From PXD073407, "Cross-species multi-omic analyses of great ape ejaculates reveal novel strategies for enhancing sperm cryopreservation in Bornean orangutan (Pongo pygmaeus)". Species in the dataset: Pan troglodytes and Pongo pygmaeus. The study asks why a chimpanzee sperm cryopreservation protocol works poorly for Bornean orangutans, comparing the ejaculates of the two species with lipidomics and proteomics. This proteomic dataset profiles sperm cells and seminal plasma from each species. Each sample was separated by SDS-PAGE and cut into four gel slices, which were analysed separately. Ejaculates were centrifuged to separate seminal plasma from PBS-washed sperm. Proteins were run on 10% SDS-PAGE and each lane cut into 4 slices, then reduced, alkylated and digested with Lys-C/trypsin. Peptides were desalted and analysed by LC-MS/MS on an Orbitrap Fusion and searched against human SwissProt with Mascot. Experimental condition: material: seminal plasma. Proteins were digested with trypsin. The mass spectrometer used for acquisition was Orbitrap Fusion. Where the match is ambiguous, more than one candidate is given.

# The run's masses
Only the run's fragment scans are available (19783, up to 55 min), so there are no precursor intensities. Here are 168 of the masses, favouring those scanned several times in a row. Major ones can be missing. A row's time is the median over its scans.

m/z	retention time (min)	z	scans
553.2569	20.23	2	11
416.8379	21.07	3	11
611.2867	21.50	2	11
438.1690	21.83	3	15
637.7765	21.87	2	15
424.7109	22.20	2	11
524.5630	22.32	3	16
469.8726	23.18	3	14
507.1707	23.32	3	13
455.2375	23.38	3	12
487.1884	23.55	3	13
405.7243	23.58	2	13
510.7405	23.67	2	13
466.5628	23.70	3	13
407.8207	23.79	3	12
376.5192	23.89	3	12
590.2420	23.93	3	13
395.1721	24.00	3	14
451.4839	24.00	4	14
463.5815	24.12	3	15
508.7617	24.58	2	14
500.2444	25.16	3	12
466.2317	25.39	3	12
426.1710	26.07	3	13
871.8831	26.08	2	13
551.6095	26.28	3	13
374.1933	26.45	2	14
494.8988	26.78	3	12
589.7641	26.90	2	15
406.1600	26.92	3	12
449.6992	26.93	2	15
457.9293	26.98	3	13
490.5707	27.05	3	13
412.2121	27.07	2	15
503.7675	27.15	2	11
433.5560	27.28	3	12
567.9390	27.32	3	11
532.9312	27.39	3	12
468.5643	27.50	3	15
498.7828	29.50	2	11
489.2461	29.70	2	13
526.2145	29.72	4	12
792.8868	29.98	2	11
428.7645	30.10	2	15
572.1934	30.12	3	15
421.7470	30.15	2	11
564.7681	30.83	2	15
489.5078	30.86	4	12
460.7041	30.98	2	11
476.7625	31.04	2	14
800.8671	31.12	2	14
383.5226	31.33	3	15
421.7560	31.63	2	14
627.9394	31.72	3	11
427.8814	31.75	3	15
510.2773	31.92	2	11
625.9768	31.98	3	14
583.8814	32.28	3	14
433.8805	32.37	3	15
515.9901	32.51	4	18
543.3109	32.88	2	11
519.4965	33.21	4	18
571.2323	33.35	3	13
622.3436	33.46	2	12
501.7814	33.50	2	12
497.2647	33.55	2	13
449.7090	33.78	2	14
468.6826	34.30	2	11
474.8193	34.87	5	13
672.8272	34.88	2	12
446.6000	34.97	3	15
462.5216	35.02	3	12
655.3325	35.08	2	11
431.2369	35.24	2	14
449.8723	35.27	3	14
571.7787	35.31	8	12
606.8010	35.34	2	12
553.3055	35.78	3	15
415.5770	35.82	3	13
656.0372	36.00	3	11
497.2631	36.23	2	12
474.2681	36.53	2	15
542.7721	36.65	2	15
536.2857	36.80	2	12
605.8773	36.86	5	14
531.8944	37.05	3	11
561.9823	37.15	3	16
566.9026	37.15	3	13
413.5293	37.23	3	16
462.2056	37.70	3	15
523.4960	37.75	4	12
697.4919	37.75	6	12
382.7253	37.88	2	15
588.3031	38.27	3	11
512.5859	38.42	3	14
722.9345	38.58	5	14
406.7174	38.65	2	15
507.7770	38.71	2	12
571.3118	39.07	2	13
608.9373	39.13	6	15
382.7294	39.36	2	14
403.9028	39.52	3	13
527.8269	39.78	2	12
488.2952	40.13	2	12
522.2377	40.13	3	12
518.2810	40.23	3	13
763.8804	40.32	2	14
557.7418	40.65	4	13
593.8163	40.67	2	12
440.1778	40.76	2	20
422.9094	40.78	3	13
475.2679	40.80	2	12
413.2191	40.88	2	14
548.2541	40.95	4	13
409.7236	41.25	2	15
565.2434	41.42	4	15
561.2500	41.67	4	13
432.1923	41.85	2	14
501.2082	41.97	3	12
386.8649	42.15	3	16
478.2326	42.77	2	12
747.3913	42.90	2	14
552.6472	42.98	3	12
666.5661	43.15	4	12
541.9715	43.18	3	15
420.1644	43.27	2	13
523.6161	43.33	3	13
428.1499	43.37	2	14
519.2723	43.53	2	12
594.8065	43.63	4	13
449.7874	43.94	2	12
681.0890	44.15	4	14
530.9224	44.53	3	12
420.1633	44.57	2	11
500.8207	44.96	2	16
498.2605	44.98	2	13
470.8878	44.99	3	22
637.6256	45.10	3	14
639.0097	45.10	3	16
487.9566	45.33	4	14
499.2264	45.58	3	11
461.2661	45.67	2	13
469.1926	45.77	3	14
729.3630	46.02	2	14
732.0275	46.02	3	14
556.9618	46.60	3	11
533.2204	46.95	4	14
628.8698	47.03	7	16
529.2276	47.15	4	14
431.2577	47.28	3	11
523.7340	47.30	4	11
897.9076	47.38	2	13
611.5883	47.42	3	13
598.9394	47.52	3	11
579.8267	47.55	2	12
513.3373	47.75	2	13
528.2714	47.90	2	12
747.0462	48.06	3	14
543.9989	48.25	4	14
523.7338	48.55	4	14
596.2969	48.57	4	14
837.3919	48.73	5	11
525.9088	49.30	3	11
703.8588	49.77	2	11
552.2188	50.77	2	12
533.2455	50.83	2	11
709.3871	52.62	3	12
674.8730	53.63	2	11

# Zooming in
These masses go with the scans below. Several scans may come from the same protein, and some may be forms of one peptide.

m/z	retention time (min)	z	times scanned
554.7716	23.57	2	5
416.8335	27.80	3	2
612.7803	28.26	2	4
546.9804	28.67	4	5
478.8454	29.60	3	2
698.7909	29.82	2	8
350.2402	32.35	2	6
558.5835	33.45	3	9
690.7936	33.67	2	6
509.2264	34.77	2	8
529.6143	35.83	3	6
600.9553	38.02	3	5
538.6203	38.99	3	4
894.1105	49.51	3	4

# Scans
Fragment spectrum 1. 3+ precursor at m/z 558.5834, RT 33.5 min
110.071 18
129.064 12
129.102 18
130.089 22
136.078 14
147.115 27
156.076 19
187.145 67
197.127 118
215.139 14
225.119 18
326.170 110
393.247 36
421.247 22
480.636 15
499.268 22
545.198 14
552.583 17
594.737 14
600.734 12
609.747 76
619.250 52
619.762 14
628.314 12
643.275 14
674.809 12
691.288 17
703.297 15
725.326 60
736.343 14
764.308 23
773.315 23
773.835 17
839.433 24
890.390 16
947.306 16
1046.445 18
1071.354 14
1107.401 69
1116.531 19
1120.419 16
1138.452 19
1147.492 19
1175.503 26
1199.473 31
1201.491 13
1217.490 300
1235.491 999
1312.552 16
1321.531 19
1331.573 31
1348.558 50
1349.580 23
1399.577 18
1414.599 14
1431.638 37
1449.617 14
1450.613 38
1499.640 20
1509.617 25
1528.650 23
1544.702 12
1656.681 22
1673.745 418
Hits: none found

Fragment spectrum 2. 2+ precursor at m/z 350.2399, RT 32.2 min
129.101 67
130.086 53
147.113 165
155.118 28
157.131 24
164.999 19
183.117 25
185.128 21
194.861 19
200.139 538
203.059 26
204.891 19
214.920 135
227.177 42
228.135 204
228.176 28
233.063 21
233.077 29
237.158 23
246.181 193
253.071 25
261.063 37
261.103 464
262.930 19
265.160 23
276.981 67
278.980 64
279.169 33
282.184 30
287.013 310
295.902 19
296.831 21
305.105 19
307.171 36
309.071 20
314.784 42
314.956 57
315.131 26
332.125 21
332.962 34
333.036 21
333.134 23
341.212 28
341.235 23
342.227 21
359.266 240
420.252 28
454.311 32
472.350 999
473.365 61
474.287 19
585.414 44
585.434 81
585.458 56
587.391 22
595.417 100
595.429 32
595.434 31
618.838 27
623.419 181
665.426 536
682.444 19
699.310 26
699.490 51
Hits:
1) AGVLIVK, 0.85
Source protein: Sortilin (SORT1, K7D492)
Assigned peaks: y1-H2O (129.101); y1-NH3 (130.086); y1 (147.113); a3 (200.139); LI internal (227.177); b3 (228.135); y2 (246.181); prec-H2O^2 (341.235); y3 (359.266); y4 (472.350)

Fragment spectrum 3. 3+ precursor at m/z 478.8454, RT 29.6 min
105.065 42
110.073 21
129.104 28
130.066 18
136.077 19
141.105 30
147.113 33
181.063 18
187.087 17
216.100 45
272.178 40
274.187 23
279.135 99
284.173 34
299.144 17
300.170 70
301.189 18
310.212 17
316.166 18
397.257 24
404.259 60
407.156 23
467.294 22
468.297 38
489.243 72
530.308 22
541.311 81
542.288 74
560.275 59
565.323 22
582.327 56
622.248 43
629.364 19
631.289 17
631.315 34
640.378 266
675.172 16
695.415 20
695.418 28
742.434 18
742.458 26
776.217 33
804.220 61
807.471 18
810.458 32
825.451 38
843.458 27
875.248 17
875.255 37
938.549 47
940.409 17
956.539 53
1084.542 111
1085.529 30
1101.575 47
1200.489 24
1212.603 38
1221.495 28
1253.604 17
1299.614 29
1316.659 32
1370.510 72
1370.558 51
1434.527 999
Hits:
1) M[Oxidation]SWSEEAAENAR with a calcium ion in place of two protons (+37.947 Da) (unlocalised), 0.25
Source protein: CRISP1 isoform 2 (CRISP1, A0A6D2X370), if the peptide is right
Assigned peaks: y6^2 (316.166); y4 (489.243); y5 (560.275); y6 (631.315); b5 (675.172); b6 (804.220); b7 (875.255); prec (1434.527)

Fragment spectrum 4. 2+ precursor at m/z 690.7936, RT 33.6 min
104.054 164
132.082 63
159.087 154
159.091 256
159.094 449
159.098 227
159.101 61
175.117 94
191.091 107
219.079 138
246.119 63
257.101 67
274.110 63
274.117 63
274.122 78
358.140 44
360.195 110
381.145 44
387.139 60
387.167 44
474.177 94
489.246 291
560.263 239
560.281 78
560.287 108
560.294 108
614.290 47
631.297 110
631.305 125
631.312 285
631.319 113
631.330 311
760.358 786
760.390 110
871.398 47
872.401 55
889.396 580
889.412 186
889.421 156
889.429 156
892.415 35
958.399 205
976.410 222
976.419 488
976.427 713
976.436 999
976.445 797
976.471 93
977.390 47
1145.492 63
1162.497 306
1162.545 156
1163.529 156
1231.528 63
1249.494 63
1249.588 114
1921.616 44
Hits:
1) MSWSEEAAENAR, 0.99
Source protein: CRISP1 isoform 2 (CRISP1, A0A6D2X370)
Assigned peaks: imm. M (104.054); imm. W (159.091); y1 (175.117); b2 (219.079); y3 (360.195); b4-H2O (474.177); y4 (489.246); y5 (560.281); y6-NH3 (614.290); y6 (631.319); y7 (760.358); y8-H2O (871.398); y8 (889.396); y9 (976.436); y10-NH3 (1145.492); y10 (1162.497); y11-H2O (1231.528)

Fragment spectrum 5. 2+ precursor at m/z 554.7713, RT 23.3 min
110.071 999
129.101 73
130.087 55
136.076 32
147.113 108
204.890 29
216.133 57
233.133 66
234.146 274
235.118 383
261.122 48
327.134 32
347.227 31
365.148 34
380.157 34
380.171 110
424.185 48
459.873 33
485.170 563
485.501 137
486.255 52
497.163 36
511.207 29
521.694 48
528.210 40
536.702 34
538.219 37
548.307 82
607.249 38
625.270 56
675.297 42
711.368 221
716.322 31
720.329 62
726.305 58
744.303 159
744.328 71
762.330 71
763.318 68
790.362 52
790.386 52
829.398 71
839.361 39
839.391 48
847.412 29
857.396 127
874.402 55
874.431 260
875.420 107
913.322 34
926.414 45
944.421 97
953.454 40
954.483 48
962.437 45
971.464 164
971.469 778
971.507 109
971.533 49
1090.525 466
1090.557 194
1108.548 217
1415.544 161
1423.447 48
Hits:
1) HPYYNSISK, 0.99
Source protein: Phosphoglycerate mutase (PGAM2, A0A2I3RNH5)
Assigned peaks: imm. H (110.071); y1-H2O (129.101); y1-NH3 (130.087); imm. Y (136.076); y1 (147.113); y2-H2O (216.133); y2 (234.146); b2 (235.118); PY internal (261.122); YY internal (327.134); y3 (347.227); YNS internal (365.148); b3-H2O (380.171); PYY internal (424.185); y8^2 (486.255); YYNS internal (528.210); y5 (548.307); b5 (675.297); y6 (711.368); b6-H2O (744.303); b6 (762.330); a7 (847.412); b7-H2O (857.396); y7 (874.431); b7 (875.420); b8-H2O (944.421); b8 (962.437); y8 (971.469); prec (1108.548)

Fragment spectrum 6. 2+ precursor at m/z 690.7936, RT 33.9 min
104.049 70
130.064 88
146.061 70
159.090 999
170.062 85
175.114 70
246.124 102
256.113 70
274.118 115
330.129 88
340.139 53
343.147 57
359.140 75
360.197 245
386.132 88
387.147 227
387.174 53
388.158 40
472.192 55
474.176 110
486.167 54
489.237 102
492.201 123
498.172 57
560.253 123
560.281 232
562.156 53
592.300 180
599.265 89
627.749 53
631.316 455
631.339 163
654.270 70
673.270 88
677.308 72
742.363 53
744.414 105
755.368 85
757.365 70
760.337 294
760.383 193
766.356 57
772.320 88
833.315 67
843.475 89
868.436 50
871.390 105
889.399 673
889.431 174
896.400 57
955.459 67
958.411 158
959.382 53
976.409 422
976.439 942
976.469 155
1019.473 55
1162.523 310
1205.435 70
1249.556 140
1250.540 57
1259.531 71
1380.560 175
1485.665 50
Same precursor as scan 4 and at about the same time. Recurring here: scan 4's y3, y4, y5, y6, y8, y9 and y10.
Hits:
1) MSWSEEAAENAR, 0.99
Source protein: CRISP1 isoform 2 (CRISP1, A0A6D2X370)
Assigned peaks: imm. W (159.090); SW-CO internal (246.124); SW internal (274.118); EEA internal (330.129); y3 (360.197); b3-H2O (387.147); b4-H2O (474.176); y4 (489.237); b4 (492.201); y5 (560.281); y6 (631.316); y8-H2O (871.390); y8 (889.399); y9-H2O (958.411); y9 (976.439); y10 (1162.523); y11 (1249.556)

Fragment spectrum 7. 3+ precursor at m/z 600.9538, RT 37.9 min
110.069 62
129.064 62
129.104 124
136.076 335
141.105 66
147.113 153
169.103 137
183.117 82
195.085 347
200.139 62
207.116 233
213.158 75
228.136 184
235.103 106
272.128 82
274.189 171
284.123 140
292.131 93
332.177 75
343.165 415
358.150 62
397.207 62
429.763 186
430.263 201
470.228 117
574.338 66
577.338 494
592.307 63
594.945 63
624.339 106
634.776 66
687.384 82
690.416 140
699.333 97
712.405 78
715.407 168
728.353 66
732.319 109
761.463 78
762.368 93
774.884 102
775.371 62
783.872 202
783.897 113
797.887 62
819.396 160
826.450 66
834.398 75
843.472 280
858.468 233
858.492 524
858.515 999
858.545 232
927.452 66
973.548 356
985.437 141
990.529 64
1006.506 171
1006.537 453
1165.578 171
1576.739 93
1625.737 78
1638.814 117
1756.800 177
Hits:
1) YAGLKPGELPTC[Carbamidomethyl]ESLK and a potassium ion in place of a proton (+37.956 Da), position not fixed by the fragments, 0.90
Source protein: Phosphoglycerate mutase (PGAM2, A0A2I3RNH5)
Assigned peaks: imm. Y (136.076); y1 (147.113); a2 (207.116); b2 (235.103); b3 (292.131); prec-H2O^3 (594.945); y11^2 (634.776); b7 (687.384); y14-H2O^2 (774.884); y14-NH3^2 (775.371); y14^2 (783.872); y15^2 (819.396); y7 (834.398); b11 (1165.578)

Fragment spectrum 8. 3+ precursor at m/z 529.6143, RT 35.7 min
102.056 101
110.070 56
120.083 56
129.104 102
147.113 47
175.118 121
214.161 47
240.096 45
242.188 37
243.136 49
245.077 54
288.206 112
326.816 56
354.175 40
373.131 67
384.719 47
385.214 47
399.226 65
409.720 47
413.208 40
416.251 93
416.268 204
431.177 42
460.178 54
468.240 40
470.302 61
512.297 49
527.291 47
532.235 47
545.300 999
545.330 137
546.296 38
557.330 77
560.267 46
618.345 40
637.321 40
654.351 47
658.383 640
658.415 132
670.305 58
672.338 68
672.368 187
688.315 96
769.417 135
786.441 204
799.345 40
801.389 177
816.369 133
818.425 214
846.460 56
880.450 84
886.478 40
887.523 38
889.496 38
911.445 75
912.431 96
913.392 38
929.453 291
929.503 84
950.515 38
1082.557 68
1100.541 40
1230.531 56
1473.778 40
Hits: unknown

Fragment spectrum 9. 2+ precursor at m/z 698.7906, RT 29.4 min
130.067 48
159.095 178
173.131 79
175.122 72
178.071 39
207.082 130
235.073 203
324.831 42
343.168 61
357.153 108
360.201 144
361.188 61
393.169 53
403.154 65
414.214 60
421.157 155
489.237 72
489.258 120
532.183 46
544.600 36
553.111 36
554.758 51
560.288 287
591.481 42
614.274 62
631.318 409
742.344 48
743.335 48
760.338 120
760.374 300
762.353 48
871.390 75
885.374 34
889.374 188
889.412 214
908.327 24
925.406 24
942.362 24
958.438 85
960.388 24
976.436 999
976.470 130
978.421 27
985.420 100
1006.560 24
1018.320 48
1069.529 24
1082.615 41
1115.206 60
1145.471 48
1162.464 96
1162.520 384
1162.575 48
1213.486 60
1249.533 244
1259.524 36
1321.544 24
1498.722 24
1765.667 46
Against scan 4, the neutral mass is about 15.99 Da heavier. Shared peaks include that scan's y3, y4, y5, y6, y7, y8, y9 and y10. Shifted by that mass: that scan's b2 to 235.073.
Hits:
1) M[Oxidation]SWSEEAAENAR, 0.99
Source protein: CRISP1 isoform 2 (CRISP1, A0A6D2X370)
Assigned peaks: imm. W (159.095); y1 (175.122); a2 (207.082); b2 (235.073); y3-NH3 (343.168); y3 (360.201); b3 (421.157); y4 (489.237); y5 (560.288); y6 (631.318); y7-H2O (742.344); y7-NH3 (743.335); y7 (760.374); y8-H2O (871.390); y8 (889.412); y9-H2O (958.438); y9 (976.436); y10-NH3 (1145.471); y10 (1162.520); y11 (1249.533)

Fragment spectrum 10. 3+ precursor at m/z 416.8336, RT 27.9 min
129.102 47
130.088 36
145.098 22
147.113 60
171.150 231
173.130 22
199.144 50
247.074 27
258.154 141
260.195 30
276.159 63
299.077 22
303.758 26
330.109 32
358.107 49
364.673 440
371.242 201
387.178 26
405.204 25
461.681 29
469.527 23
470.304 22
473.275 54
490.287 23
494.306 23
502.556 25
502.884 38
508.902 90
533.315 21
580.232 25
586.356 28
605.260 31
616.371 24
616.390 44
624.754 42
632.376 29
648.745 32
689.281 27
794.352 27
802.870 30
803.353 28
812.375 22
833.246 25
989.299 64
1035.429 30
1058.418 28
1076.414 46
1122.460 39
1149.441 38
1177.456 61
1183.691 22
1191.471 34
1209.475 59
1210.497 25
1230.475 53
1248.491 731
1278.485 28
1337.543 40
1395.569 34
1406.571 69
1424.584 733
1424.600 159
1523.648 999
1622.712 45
Hits:
1) ATC[Carbamidomethyl]LC[Carbamidomethyl]DTEIK with a calcium ion in place of two protons (+37.947 Da) (unlocalised), 0.30
Source protein: CRISP1 isoform 2 (CRISP1, A0A6D2X370), if the peptide is right
Assigned peaks: y1-H2O (129.102); y1-NH3 (130.088); a2 (145.098); y1 (147.113); y2 (260.195); y4 (490.287); y9-H2O^2 (580.232); prec^2 (624.754); b8 (989.299); y8 (1076.414); y9 (1177.456); prec (1248.491)

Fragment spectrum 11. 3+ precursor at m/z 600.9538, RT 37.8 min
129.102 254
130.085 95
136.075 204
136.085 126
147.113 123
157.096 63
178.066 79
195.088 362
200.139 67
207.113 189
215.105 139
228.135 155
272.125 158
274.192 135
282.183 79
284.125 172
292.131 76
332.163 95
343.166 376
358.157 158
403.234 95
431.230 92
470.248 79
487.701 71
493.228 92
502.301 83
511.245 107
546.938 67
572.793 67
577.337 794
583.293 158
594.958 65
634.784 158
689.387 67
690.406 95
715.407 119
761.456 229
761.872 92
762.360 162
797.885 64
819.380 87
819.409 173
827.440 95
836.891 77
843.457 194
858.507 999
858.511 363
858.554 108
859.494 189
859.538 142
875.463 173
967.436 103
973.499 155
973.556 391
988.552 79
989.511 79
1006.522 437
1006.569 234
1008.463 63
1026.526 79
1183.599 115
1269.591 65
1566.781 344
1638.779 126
Hits:
1) YAGLKPGELPTC[Carbamidomethyl]ESLK with a potassium ion in place of a proton (+37.956 Da); the site is not settled, 0.40
Source protein: Phosphoglycerate mutase (PGAM2, A0A2I3RNH5), if the peptide is right
Assigned peaks: y1-H2O (129.102); y1-NH3 (130.085); imm. Y (136.075); y1 (147.113); a2 (207.113); b3 (292.131); y8^2 (493.228); prec-H2O^3 (594.958); y11^2 (634.784); b15-NH3^2 (819.380); y15^2 (819.409); y8-H2O (967.436); y14 (1566.781)

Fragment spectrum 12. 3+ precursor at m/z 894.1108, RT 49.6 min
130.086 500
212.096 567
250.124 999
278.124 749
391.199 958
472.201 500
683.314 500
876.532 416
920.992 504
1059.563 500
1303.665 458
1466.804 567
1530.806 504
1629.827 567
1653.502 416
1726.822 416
Hits:
1) NYLQYGTPNVLNEDVQEM[Oxidation]LKPAK, 0.60
Source protein: Beta-defensin 129 (DEFB129, Q30KK0), if the peptide is right
Assigned peaks: y1-NH3 (130.086); a2 (250.124); b3 (391.199); y16^2 (920.992); y11 (1303.665); y13-CH4SO (1466.804); y13 (1530.806); y14 (1629.827)

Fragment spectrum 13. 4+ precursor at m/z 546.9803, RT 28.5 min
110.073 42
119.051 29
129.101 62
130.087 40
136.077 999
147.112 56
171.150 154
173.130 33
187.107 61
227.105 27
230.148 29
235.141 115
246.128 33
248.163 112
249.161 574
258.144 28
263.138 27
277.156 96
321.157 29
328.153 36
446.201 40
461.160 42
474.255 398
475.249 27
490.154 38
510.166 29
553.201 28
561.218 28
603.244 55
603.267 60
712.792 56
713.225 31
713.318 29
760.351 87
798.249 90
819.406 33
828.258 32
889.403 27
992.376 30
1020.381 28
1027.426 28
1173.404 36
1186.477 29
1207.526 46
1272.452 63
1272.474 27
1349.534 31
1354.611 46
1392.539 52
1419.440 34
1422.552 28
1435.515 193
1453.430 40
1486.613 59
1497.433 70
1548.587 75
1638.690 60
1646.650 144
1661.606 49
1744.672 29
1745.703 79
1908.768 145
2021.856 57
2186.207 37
Hits:
1) YLYVC[Carbamidomethyl]HYC[Carbamidomethyl]HEGNDPETK, 0.99
Source protein: CRISP1 isoform 2 (CRISP1, A0A6D2X370)
Assigned peaks: imm. H (110.073); y1-H2O (129.101); y1-NH3 (130.087); imm. Y (136.077); y1 (147.112); PE internal (227.105); y2-H2O (230.148); y2 (248.163); a2 (249.161); YV internal (263.138); b2 (277.156); PET internal (328.153); C[Carbamidomethyl]HY internal (461.160); y4 (474.255); y7 (760.351); y8 (889.403); y10 (1186.477); y11 (1349.534); y12 (1486.613); y13 (1646.650); y14 (1745.703); y15 (1908.768); y16 (2021.856)

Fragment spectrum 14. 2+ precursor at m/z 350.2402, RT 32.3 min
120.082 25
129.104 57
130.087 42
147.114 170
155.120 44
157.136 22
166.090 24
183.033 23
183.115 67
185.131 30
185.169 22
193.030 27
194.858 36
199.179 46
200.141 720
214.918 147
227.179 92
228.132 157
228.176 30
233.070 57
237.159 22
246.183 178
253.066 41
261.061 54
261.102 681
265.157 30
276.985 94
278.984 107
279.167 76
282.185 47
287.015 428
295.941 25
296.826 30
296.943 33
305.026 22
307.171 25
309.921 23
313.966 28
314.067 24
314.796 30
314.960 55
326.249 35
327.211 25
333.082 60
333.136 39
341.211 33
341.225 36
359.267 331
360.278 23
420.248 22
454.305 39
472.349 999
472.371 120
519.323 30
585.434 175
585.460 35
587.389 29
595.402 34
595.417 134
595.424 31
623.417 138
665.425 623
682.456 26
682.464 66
The same precursor as scan 2 and at about the same time. Recurring here: that scan's y1, y2, y3 and y4.
Hits:
1) AGVLIVK, 0.90
Source protein: Sortilin (SORT1, K7D492)
Assigned peaks: y1-H2O (129.104); y1-NH3 (130.087); y1 (147.114); a3 (200.141); y2 (246.183); b4 (341.225); y3 (359.267); b5 (454.305); y4 (472.349)

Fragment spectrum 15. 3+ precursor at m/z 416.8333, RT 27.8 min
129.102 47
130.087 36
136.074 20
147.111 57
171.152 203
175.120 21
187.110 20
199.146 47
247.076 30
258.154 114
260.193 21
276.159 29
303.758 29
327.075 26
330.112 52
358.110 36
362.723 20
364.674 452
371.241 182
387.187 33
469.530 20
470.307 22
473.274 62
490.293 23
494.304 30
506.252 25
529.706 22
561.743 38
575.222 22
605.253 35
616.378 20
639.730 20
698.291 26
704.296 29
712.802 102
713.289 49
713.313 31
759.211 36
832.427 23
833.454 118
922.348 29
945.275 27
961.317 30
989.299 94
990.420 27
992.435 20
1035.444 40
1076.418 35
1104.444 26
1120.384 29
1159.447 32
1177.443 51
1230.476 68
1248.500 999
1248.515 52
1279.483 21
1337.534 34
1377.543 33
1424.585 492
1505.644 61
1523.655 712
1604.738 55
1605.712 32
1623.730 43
Hits: unknown

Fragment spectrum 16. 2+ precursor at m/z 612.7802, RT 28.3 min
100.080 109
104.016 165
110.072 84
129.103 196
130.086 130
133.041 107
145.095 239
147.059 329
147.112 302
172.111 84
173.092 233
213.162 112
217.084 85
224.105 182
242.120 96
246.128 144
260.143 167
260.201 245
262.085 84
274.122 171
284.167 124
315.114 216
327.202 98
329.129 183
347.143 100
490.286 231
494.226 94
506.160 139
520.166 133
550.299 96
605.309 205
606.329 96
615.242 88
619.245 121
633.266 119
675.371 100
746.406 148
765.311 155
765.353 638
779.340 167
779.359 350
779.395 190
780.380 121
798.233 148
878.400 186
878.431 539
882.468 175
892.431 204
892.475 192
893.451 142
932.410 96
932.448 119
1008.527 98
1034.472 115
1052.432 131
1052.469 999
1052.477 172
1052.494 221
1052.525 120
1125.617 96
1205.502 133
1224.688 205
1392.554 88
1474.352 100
Hits:
1) ATC[Propionamide]LC[Carbamidomethyl]DTEIK, 0.90
Source protein: CRISP1 isoform 2 (CRISP1, A0A6D2X370)
Assigned peaks: y1-H2O (129.103); y1-NH3 (130.086); a2 (145.095); y1 (147.112); b2 (173.092); y2 (260.201); b3-H2O (329.129); b3 (347.143); y4 (490.286); y5 (605.309); y6 (765.353); y7 (878.431); y8-H2O (1034.472); y8 (1052.477)

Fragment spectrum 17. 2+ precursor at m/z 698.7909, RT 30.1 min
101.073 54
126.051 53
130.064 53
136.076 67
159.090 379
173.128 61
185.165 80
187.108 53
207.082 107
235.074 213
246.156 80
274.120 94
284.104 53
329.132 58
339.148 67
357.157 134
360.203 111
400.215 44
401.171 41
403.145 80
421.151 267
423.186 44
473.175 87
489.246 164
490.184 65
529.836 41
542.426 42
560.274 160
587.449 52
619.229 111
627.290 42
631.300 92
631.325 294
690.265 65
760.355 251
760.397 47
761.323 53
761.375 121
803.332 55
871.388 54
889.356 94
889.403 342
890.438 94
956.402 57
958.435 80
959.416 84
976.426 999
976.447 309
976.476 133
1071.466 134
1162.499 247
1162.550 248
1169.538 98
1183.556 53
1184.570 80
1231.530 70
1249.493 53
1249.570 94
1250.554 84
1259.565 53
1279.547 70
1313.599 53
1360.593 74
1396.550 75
The same precursor as scan 9. Recurring here: scan 9's b2, b3, y3, y4, y6, y8, y9 and y10.
Hits:
1) M[Oxidation]SWSEEAAENAR, 0.99
Source protein: CRISP1 isoform 2 (CRISP1, A0A6D2X370)
Assigned peaks: imm. W (159.090); a2 (207.082); b2 (235.074); y2 (246.156); SW internal (274.120); b3-CH4SO (357.157); y3 (360.203); b3-H2O (403.145); b3 (421.151); y4 (489.246); b4-H2O (490.184); y5 (560.274); b5-H2O (619.229); y6 (631.325); y7 (760.355); y8-H2O (871.388); y8 (889.403); y9-H2O (958.435); y9-NH3 (959.416); y9 (976.426); y10 (1162.499); y11-H2O (1231.530)

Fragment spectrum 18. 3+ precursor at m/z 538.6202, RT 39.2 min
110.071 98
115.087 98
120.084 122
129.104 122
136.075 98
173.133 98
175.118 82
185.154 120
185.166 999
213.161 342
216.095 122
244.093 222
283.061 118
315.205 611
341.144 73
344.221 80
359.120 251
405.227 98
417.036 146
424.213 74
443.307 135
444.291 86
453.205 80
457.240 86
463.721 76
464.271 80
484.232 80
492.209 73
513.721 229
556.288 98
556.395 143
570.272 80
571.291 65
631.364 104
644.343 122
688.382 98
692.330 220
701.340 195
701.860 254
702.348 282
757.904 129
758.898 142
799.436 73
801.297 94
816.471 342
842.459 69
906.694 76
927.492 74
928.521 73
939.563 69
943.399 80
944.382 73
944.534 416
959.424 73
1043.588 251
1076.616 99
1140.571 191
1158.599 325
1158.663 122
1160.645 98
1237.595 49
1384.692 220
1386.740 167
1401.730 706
Hits:
1) VLNEDVQEMLKPAK, 0.99
Source protein: Beta-defensin 129 (DEFB129, Q30KK0)
Assigned peaks: y1-H2O (129.104); a2 (185.166); b2 (213.161); NE internal (244.093); y3 (315.205); y6^2 (344.221); NED internal (359.120); y4 (443.307); y5 (556.395); y10-NH3^2 (571.291); y11^2 (644.343); y13^2 (757.904); y7-NH3 (799.436); y7 (816.471); y8-NH3 (927.492); y8 (944.534); y9 (1043.588); y10 (1158.599); y12-NH3 (1384.692); y12 (1401.730)

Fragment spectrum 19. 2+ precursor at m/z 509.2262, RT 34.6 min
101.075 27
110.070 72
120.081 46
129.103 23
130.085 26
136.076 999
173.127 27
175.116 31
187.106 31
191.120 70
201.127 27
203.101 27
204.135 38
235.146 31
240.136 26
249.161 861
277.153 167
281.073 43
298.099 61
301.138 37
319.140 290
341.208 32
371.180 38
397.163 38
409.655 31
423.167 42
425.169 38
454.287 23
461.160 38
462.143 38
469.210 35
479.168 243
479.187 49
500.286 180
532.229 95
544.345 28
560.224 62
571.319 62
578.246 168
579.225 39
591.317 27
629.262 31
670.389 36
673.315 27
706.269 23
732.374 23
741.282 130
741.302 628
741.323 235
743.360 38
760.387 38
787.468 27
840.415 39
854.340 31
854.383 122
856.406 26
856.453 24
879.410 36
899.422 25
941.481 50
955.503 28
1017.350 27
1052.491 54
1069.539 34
Compared with scan 13, this peptide measures about 1167.45 Da lighter. The peaks in common include scan 13's b2. Shifted by that mass: that scan's y14 to 578.246 (y4 here), y15 to 741.302 (y5 here), y16 to 854.383 (y6 here).
Hits:
1) YLYVC[Carbamidomethyl]HY, 0.99
Source protein: CRISP1 isoform 2 (CRISP1, A0A6D2X370)
Assigned peaks: imm. H (110.070); imm. Y (136.076); a2 (249.161); b2 (277.153); y2 (319.140); VC[Carbamidomethyl]H internal (397.163); YVC[Carbamidomethyl] internal (423.167); y3-H2O (461.160); y3 (479.168); y4-H2O (560.224); y4 (578.246); y5 (741.302); y6 (854.383)

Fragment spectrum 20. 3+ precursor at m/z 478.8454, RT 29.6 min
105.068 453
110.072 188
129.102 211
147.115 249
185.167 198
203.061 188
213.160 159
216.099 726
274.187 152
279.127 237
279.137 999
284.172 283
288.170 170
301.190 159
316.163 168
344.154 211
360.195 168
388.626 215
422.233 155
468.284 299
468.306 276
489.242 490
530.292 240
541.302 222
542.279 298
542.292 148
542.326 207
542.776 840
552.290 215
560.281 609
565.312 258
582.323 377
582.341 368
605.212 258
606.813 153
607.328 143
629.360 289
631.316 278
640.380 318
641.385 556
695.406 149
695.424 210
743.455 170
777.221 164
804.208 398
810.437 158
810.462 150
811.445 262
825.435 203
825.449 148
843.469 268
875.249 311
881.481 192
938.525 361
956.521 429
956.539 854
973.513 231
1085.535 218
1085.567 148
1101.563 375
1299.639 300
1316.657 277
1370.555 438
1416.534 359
Hits:
1) M[Oxidation]SWSEEAAENAR + a calcium ion in place of two protons (+37.947 Da) (site open), 0.30
Source protein: CRISP1 isoform 2 (CRISP1, A0A6D2X370), if the peptide is right
Assigned peaks: y6^2 (316.163); y3 (360.195); y4 (489.242); y5-H2O (542.279); y5 (560.281); y6 (631.316); b6 (804.208); b7 (875.249)

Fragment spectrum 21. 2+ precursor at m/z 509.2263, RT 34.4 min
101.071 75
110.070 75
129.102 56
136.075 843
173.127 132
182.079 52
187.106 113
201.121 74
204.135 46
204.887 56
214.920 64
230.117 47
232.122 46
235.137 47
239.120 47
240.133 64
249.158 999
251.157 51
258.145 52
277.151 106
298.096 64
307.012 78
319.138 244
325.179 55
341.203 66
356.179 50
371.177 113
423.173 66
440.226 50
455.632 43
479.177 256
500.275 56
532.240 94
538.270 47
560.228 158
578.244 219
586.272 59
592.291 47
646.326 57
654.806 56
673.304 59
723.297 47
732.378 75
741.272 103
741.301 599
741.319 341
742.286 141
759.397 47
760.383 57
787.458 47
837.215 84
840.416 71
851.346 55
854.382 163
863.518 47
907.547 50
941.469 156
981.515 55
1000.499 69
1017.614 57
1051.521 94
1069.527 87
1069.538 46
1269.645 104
Same precursor as scan 19 and at about the same time. Recurring here: scan 19's b2, y2, y3, y4, y5 and y6.
Hits:
1) YLYVC[Carbamidomethyl]HY, 0.99
Source protein: CRISP1 isoform 2 (CRISP1, A0A6D2X370)
Assigned peaks: imm. H (110.070); imm. Y (136.075); y1 (182.079); a2 (249.158); b2 (277.151); C[Carbamidomethyl]H internal (298.096); y2 (319.138); b3 (440.226); y3 (479.177); y4-H2O (560.228); y4 (578.244); y5 (741.301); y6 (854.382)

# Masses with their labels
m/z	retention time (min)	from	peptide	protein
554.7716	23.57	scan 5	HPYYNSISK	PGAM2
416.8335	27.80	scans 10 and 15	ATC[Carbamidomethyl]LC[Carbamidomethyl]DTEIK and a calcium ion in place of two protons (+37.947 Da), position not fixed by the fragments (only a guess)	CRISP1, if the peptide is right
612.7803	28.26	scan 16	ATC[Propionamide]LC[Carbamidomethyl]DTEIK	CRISP1
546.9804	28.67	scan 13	YLYVC[Carbamidomethyl]HYC[Carbamidomethyl]HEGNDPETK	CRISP1
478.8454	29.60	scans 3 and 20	M[Oxidation]SWSEEAAENAR with a calcium ion in place of two protons (+37.947 Da); the site is not settled (only a guess)	CRISP1, if the peptide is right
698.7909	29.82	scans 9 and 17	M[Oxidation]SWSEEAAENAR	CRISP1
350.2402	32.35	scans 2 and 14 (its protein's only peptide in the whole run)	AGVLIVK	SORT1 (rests on one peptide)
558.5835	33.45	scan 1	unknown	-
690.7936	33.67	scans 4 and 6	MSWSEEAAENAR	CRISP1
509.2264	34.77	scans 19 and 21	YLYVC[Carbamidomethyl]HY	CRISP1
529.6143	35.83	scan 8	unknown	-
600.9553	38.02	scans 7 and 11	YAGLKPGELPTC[Carbamidomethyl]ESLK + a potassium ion in place of a proton (+37.956 Da) (site open)	PGAM2
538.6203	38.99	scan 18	VLNEDVQEMLKPAK	DEFB129
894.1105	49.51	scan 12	NYLQYGTPNVLNEDVQEM[Oxidation]LKPAK (uncertain)	DEFB129, if the peptide is right

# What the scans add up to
- Scans 4, 6, 9, 13, 16, 17, 19 and 21: 4 peptides of CRISP1 isoform 2 (CRISP1, A0A6D2X370). These scans cover residues 65-76, 169-185 and 240-249 of its 249 residues. Scans 3, 10 and 20 may belong here too.
- Scans 5 and 7: 2 peptides of Phosphoglycerate mutase (PGAM2, A0A2I3RNH5). These scans cover residues 130-138 and 142-157 of its 253 residues. Scan 11 may belong here too.